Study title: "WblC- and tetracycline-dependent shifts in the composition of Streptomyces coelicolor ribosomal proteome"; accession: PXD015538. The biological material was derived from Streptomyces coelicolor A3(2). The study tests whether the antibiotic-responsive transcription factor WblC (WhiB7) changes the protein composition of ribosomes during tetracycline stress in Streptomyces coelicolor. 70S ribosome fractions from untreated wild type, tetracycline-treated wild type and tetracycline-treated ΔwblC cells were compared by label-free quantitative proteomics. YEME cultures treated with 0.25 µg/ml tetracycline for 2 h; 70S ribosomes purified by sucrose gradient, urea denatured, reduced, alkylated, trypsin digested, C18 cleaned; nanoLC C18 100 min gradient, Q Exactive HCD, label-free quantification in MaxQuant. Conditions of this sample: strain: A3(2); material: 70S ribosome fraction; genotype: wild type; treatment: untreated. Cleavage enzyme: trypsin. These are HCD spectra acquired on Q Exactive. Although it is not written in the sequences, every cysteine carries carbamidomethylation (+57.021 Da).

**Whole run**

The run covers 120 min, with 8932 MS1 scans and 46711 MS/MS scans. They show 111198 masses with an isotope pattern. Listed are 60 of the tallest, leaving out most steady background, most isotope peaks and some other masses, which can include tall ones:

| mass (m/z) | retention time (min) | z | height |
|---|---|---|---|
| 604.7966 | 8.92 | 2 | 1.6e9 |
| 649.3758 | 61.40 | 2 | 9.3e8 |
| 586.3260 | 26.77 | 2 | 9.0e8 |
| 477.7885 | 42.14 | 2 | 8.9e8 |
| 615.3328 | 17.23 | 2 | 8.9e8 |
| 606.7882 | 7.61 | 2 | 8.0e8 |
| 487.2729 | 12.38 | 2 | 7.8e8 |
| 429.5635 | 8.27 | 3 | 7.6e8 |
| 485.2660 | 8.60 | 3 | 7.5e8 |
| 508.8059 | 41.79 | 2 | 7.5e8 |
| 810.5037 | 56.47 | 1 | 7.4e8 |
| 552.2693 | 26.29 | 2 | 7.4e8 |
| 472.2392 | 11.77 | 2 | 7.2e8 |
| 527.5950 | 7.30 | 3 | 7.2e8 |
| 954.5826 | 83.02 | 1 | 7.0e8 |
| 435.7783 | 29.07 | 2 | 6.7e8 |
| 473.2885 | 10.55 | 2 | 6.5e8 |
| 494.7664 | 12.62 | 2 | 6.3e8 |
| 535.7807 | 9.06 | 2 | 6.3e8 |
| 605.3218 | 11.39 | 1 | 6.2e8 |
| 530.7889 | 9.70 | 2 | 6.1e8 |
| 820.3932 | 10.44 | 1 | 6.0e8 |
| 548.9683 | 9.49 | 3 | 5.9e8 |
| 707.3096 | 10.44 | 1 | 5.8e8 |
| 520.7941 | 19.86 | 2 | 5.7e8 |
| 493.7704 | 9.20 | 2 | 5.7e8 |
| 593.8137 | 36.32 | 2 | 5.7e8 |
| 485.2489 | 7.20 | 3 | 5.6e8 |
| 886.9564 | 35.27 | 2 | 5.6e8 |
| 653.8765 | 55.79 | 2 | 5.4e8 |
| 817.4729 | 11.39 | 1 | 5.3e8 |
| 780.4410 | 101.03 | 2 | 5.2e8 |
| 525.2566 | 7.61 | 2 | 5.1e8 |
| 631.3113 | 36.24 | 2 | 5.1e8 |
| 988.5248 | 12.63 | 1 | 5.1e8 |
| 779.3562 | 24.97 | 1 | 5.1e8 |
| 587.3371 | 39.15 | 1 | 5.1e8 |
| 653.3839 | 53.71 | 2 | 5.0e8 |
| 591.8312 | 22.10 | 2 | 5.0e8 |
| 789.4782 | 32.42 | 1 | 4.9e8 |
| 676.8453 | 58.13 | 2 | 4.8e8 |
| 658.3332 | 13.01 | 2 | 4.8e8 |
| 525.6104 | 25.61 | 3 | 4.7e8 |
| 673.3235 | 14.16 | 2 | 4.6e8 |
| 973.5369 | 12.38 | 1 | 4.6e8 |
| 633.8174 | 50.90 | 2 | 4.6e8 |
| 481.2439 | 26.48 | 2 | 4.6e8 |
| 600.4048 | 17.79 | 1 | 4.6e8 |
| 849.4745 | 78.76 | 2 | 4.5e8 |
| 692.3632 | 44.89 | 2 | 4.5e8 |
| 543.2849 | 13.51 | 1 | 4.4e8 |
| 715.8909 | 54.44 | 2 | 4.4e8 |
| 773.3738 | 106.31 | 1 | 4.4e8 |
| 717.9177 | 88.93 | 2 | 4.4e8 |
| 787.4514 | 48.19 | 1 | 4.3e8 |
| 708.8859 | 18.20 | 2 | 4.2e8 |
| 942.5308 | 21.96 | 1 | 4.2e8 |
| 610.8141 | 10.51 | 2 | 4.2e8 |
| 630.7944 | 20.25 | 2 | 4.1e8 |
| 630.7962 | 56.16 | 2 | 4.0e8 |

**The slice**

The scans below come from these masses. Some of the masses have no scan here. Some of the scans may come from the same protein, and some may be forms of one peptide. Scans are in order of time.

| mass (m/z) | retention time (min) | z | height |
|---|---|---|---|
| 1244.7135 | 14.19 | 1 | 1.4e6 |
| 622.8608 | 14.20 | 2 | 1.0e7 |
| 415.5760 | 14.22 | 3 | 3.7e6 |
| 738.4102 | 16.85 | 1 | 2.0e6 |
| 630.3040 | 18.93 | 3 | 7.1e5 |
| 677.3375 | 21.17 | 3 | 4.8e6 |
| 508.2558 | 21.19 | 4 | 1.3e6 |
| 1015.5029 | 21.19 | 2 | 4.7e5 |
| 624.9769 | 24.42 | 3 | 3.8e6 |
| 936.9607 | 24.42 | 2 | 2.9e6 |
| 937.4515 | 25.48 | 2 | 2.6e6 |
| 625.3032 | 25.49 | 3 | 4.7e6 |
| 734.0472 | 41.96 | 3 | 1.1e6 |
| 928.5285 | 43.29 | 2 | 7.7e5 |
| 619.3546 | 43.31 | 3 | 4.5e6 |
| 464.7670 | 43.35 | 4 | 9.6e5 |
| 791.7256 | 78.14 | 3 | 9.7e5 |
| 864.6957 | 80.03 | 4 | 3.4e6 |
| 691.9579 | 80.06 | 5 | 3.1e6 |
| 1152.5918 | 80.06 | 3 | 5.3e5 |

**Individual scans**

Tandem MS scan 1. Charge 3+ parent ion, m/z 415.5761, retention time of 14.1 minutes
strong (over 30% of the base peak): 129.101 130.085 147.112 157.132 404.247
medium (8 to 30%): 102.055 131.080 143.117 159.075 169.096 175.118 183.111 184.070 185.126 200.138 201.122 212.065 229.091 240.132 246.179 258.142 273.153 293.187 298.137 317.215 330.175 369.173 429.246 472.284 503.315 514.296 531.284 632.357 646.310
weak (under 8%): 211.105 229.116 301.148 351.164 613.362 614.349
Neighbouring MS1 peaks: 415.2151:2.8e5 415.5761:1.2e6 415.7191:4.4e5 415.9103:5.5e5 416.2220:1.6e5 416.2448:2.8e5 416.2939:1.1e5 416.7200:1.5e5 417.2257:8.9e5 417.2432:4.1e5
Fragment matches:
* 147.112 = y1
* 246.179 = y2
* 317.215 = y3
* 404.247 = y4
* 503.315 = y5
* 632.357 = y6
* 185.126 = b2
* 514.296 = b6
* 613.362 = b7
* 129.101 = y1-H2O
* 130.085 = y1-NH3
* 614.349 = y6-H2O
* 157.132 = a2
* 240.132 = internal VSA-H2O
* 258.142 = internal VSA
* 273.153 = internal KGS
* 301.148 = internal GSGV
* 330.175 = internal KGSG
* 102.055 = immonium E
Best match: IAKGSGVEVSAVK (near certain, 99%)
From: Signal recognition particle protein (ffh, O69874)

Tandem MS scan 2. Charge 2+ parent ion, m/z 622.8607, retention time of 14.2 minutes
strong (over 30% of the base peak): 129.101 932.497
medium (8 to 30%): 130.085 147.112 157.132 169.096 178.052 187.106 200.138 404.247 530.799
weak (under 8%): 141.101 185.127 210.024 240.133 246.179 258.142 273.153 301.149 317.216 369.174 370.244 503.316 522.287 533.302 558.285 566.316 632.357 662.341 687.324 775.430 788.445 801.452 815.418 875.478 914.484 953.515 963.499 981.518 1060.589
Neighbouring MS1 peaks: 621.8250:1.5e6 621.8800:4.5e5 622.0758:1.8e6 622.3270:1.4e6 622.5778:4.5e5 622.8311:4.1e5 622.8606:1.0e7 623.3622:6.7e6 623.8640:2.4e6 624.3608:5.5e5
Same neutral mass as scan 1, in a different charge state and at about the same time. The peaks in common include scan 1's b2, y1, y2, y3, y4, y5 and y6.
Fragment matches:
* 147.112 = y1
* 246.179 = y2
* 317.216 = y3
* 404.247 = y4
* 503.316 = y5
* 632.357 = y6
* 788.445 = y8
* 875.478 = y9
* 932.497 = y10
* 1060.589 = y11
* 530.799 = y11^2
* 566.316 = y12^2
* 185.127 = b2
* 370.244 = b4
* 129.101 = y1-H2O
* 130.085 = y1-NH3
* 914.484 = y10-H2O
* 522.287 = y11-NH3^2
* 157.132 = a2
* 169.096 = internal VS-H2O
* 187.106 = internal VS
* 200.138 = internal AK
* 240.133 = internal VSA-H2O
* 258.142 = internal VSA
* 273.153 = internal KGS
* 301.149 = internal GSGV
Best match: IAKGSGVEVSAVK (near certain, 99%)
From: Signal recognition particle protein (ffh, O69874)

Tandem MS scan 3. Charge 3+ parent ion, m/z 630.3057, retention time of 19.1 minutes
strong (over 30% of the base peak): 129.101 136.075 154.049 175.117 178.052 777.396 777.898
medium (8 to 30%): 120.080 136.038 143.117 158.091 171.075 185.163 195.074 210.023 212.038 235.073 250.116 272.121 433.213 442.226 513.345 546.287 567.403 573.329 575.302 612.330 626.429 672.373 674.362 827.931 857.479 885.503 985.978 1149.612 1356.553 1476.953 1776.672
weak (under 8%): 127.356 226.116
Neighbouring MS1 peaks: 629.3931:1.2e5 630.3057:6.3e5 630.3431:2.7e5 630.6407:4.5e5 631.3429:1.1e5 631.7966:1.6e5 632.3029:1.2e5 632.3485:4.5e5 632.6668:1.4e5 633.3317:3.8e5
Fragment matches:
* 175.117 = y1
* 433.213 = y4
* 546.287 = y5
* 857.479 = y8
* 777.396 = y14^2
* 827.931 = y15^2
* 235.073 = b2
* 158.091 = y1-NH3
* 171.075 = b2-CH4SO
* 272.121 = b3-CH4SO
* 777.898 = y14^2+i
Best match: SM(ox)TPGERQEPTIINGSR (very likely, 90%)
From: Signal recognition particle protein (ffh, O69874)

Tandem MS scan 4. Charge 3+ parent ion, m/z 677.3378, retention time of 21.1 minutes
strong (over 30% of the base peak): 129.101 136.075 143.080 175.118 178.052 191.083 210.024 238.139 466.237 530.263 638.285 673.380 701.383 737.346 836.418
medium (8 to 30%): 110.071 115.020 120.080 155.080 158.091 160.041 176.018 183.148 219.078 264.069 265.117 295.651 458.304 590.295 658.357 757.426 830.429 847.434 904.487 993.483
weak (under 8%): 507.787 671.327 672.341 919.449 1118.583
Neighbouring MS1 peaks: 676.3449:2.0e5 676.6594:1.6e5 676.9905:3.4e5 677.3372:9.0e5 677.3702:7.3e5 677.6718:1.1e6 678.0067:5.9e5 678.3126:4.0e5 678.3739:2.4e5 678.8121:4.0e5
Fragment matches:
* 175.118 = y1
* 238.139 = y4^2
* 590.295 = y5
* 295.651 = y5^2
* 507.787 = y9^2
* 219.078 = b2
* 158.091 = y1-NH3
* 847.434 = y15-NH3^2
* 919.449 = b17-H2O^2
* 191.083 = a2
* 671.327 = parent-H2O^3
Best match: SMTPGERQEPTIIN(deam)GSRR (likely, 80%)
From: Signal recognition particle protein (ffh, O69874), if the peptide is right

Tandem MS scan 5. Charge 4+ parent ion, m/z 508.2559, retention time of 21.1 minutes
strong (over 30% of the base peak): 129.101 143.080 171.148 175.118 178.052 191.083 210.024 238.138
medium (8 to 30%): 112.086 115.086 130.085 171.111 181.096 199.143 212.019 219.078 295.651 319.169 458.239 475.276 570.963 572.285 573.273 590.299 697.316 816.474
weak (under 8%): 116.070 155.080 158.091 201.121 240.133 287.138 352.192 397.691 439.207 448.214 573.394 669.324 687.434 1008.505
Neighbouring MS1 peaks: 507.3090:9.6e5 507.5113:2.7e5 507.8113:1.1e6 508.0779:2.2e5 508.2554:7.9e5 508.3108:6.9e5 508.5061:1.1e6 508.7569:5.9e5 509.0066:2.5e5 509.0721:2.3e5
Fragment matches:
* 175.118 = y1
* 238.138 = y4^2
* 590.299 = y5
* 295.651 = y5^2
* 352.192 = y6^2
* 570.963 = y15^3
* 219.078 = b2
* 158.091 = y1-NH3
* 458.239 = y4-NH3
* 572.285 = y5-H2O
* 573.273 = y5-NH3
* 287.138 = y5-NH3^2
* 191.083 = a2
* 155.080 = internal PG
* 697.316 = internal PGERQE
* 112.086 = immonium R-NH3
Best match: SMTPGERQEPTIIN(deam)GSRR (very likely, 90%)
From: Signal recognition particle protein (ffh, O69874)

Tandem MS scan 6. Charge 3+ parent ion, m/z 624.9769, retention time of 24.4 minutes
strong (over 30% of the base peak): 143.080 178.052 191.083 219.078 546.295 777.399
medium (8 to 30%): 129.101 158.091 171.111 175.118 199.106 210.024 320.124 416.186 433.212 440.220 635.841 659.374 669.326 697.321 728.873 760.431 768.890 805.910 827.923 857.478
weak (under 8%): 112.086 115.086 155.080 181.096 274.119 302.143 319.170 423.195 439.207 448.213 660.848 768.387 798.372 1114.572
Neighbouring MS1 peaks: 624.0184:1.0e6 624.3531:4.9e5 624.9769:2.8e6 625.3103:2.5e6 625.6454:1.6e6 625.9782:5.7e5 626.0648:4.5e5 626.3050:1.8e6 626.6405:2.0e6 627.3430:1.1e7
Against scan 3, the neutral mass is about 15.99 Da lighter. Shared peaks include scan 3's y1, y4, y5, y8, y14^2 and y15^2.
Fragment matches:
* 175.118 = y1
* 319.170 = y3
* 433.212 = y4
* 546.295 = y5
* 659.374 = y6
* 760.431 = y7
* 857.478 = y8
* 1114.572 = y10
* 635.841 = y11^2
* 728.873 = y13^2
* 777.399 = y14^2
* 827.923 = y15^2
* 219.078 = b2
* 320.124 = b3
* 158.091 = y1-NH3
* 302.143 = y3-NH3
* 416.186 = y4-NH3
* 768.387 = y14-H2O^2
* 768.890 = y14-NH3^2
* 191.083 = a2
* 155.080 = internal PG
* 171.111 = internal TP-CO
* 181.096 = internal TP-H2O
* 199.106 = internal TP
* 440.220 = internal PGER
* 697.321 = internal PGERQE
* 112.086 = immonium R-NH3
Best match: SMTPGERQEPTIINGSR (near certain, 99%)
From: Signal recognition particle protein (ffh, O69874)

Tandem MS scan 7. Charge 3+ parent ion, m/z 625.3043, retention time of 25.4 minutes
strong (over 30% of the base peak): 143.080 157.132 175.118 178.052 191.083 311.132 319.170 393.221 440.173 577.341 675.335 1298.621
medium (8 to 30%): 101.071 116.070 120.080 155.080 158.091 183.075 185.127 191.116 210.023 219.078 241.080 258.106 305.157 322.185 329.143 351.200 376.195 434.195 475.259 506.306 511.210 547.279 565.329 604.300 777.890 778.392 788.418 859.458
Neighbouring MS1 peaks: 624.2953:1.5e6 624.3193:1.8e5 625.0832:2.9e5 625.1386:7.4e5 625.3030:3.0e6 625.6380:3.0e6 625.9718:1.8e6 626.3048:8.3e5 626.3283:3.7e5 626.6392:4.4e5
Against scan 6, the neutral mass is about 0.98 Da heavier. The peaks in common include that scan's b2, y1 and y3. Moved by the same mass, divided by the ion's charge: scan 6's y4 to 434.195, y5 to 547.279, y14^2 to 777.890.
Fragment matches:
* 175.118 = y1
* 319.170 = y3
* 434.195 = y4
* 547.279 = y5
* 777.890 = y14^2
* 219.078 = b2
* 158.091 = y1-NH3
* 191.083 = a2
* 101.071 = immonium Q
* 778.392 = y14^2+i
Best match: SMTPGERQEPTIIN(deam)GSR (very likely, 90%)
From: Signal recognition particle protein (ffh, O69874)

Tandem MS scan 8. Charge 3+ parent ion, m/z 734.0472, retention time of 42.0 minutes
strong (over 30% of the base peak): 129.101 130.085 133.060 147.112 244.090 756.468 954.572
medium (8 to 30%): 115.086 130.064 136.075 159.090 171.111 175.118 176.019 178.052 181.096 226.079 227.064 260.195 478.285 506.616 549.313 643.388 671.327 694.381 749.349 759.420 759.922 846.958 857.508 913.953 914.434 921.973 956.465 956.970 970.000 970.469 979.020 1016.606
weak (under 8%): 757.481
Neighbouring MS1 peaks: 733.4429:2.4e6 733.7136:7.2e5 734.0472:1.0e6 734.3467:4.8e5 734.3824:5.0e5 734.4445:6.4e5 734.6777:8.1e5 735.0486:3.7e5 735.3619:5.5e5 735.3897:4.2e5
Fragment matches:
* 147.112 = y1
* 260.195 = y2
* 921.973 = y16^2
* 244.090 = b2
* 970.469 = b17^2
* 129.101 = y1-H2O
* 130.085 = y1-NH3
* 970.000 = y17-NH3^2
* 226.079 = b2-H2O
* 227.064 = b2-NH3
Best match: DQINNLDERDVDRTAAIIK as its M+1 isotope (very likely, 90%)
From: Signal recognition particle protein (ffh, O69874)

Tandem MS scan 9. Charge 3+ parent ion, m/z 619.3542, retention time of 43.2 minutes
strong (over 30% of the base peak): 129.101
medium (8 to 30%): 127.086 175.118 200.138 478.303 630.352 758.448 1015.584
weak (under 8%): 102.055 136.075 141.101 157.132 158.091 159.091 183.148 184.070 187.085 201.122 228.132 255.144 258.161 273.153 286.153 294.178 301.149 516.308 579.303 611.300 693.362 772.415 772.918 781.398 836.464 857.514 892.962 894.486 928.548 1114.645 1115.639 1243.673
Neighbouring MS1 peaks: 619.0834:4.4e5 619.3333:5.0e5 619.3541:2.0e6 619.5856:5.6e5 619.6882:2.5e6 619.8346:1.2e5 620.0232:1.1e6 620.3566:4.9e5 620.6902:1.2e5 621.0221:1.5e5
Against scan 2, this peptide measures about 611.33 Da heavier. Moved by the same mass: scan 2's y1 to 758.448 (y6 here), y2 to 857.514 (y7 here), y3 to 928.548 (y8 here), y4 to 1015.584 (y9 here), y5 to 1114.645 (y10 here).
Fragment matches:
* 175.118 = y1
* 516.308 = y4
* 630.352 = y5
* 758.448 = y6
* 857.514 = y7
* 928.548 = y8
* 1015.584 = y9
* 1114.645 = y10
* 1243.673 = y11
* 772.415 = y15^2
* 836.464 = y16^2
* 158.091 = y1-NH3
* 286.153 = y2-H2O
* 157.132 = a2
* 255.144 = internal KGS-H2O
* 273.153 = internal KGS
* 301.149 = internal GSGV
* 102.055 = immonium E
* 772.918 = y15^2+i
* 1115.639 = y10+i
Best match: IAKGSGVEVSAVKNLVER (near certain, 99%)
From: Signal recognition particle protein (ffh, O69874)

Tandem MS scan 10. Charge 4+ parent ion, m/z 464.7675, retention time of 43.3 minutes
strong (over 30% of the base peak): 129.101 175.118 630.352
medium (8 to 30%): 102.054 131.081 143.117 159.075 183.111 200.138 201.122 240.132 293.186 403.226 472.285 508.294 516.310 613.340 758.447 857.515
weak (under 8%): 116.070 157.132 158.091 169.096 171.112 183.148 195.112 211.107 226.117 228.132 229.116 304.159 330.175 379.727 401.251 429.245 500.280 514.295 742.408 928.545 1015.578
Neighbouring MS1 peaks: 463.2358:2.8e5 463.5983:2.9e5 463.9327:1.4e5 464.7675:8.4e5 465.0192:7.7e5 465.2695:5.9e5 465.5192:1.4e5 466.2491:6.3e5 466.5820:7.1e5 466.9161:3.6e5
The same neutral mass as scan 9, in a different charge state and at about the same time. Recurring here: that scan's y1, y4, y5, y6, y7, y8 and y9.
Fragment matches:
* 175.118 = y1
* 304.159 = y2
* 403.226 = y3
* 516.310 = y4
* 630.352 = y5
* 758.447 = y6
* 379.727 = y6^2
* 857.515 = y7
* 928.545 = y8
* 1015.578 = y9
* 508.294 = y9^2
* 514.295 = b6
* 742.408 = b8
* 158.091 = y1-NH3
* 613.340 = y11-H2O^2
* 157.132 = a2
* 131.081 = internal SA-CO
* 143.117 = internal AV-CO
* 159.075 = internal SA
* 171.112 = internal AV
* 200.138 = internal AK
* 201.122 = internal VE-CO
* 211.107 = internal VE-H2O
* 228.132 = internal NL
* 229.116 = internal VE
* 330.175 = internal KGSG
* 102.054 = immonium E
Best match: IAKGSGVEVSAVKNLVER (near certain, 99%)
From: Signal recognition particle protein (ffh, O69874)

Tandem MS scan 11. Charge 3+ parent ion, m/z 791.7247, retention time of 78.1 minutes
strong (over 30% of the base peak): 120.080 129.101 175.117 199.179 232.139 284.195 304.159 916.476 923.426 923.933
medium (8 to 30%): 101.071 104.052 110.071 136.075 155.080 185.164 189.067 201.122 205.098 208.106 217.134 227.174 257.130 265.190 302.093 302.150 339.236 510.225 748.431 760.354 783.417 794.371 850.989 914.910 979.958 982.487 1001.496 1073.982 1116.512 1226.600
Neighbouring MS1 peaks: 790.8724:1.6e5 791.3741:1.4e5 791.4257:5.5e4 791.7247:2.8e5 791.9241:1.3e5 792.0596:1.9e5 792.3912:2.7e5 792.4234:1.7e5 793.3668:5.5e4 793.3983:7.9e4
Fragment matches:
* 175.117 = y1
* 304.159 = y2
* 760.354 = y6
* 1001.496 = y8
* 1116.512 = y9
* 923.426 = y16^2
* 979.958 = y17^2
* 227.174 = b2
* 284.195 = b3
* 1226.600 = y10-H2O
* 914.910 = y16-NH3^2
* 199.179 = a2
* 155.080 = internal PG
* 189.067 = internal GM
* 302.150 = internal LGM
* 101.071 = immonium Q
* 104.052 = immonium M
* 923.933 = y16^2+i
Best match: LLGMLPGMGQMKDQINNLDER (very likely, 90%)
From: Signal recognition particle protein (ffh, O69874)

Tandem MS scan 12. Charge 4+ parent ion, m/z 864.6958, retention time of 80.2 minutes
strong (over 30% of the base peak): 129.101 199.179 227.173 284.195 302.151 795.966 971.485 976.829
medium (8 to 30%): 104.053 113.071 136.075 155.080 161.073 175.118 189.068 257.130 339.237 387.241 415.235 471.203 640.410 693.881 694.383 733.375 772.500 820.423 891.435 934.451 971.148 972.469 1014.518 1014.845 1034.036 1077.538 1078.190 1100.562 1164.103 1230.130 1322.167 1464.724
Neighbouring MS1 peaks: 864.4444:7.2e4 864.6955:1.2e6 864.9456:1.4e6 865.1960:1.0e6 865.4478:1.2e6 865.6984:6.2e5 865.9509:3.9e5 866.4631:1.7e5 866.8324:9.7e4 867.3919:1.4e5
Relative to scan 11, the neutral mass is about 1082.60 Da heavier. Recurring here: scan 11's b2 and b3. Moved by the same mass, divided by the ion's charge: scan 11's y16^2 to 1464.724 (y26^2 here).
Fragment matches:
* 772.500 = y7
* 693.881 = y12^2
* 1164.103 = y20^2
* 1322.167 = y23^2
* 1464.724 = y26^2
* 976.829 = y26^3
* 1014.518 = y27^3
* 227.173 = b2
* 284.195 = b3
* 415.235 = b4
* 129.101 = y1-H2O
* 1034.036 = y18-NH3^2
* 199.179 = a2
* 387.241 = a4
* 155.080 = internal PG
* 161.073 = internal GM-CO
* 189.068 = internal GM
* 302.151 = internal LGM
* 104.053 = immonium M
* 694.383 = y12^2+i
* 1014.845 = y27^3+i
Best match: LLGMLPGMGQMKDQINNLDERDVDRTAAIIK (very likely, 90%)
From: Signal recognition particle protein (ffh, O69874)

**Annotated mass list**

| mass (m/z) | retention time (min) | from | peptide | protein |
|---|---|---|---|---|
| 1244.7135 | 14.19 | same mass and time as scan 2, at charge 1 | IAKGSGVEVSAVK | ffh |
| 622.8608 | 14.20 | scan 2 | IAKGSGVEVSAVK | ffh |
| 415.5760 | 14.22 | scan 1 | IAKGSGVEVSAVK | ffh |
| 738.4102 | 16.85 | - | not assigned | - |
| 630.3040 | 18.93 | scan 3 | SM(ox)TPGERQEPTIINGSR | ffh |
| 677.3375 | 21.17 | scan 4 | SMTPGERQEPTIIN(deam)GSRR (uncertain) | ffh, if the peptide is right |
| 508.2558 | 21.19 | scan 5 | SMTPGERQEPTIIN(deam)GSRR | ffh |
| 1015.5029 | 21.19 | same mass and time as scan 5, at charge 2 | SMTPGERQEPTIIN(deam)GSRR | ffh |
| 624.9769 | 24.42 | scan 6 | SMTPGERQEPTIINGSR | ffh |
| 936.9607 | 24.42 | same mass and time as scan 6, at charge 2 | SMTPGERQEPTIINGSR | ffh |
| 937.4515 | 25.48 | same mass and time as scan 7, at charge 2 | SMTPGERQEPTIIN(deam)GSR | ffh |
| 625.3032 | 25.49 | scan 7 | SMTPGERQEPTIIN(deam)GSR | ffh |
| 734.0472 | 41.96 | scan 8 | DQINNLDERDVDRTAAIIK as its M+1 isotope | ffh |
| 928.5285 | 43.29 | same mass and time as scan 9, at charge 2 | IAKGSGVEVSAVKNLVER | ffh |
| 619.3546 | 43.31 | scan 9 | IAKGSGVEVSAVKNLVER | ffh |
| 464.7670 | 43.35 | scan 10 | IAKGSGVEVSAVKNLVER | ffh |
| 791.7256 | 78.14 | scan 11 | LLGMLPGMGQMKDQINNLDER | ffh |
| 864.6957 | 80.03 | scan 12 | LLGMLPGMGQMKDQINNLDERDVDRTAAIIK | ffh |
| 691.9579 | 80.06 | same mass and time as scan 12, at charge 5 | LLGMLPGMGQMKDQINNLDERDVDRTAAIIK | ffh |
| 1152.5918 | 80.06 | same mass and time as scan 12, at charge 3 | LLGMLPGMGQMKDQINNLDERDVDRTAAIIK | ffh |

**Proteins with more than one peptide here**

- Scans 1, 2, 3, 5, 6, 7, 8, 9, 10, 11 and 12: 7 peptides of Signal recognition particle protein (ffh, O69874). These scans cover residues 388-436 and 439-456 of its 550 residues. Scan 4 may belong here too.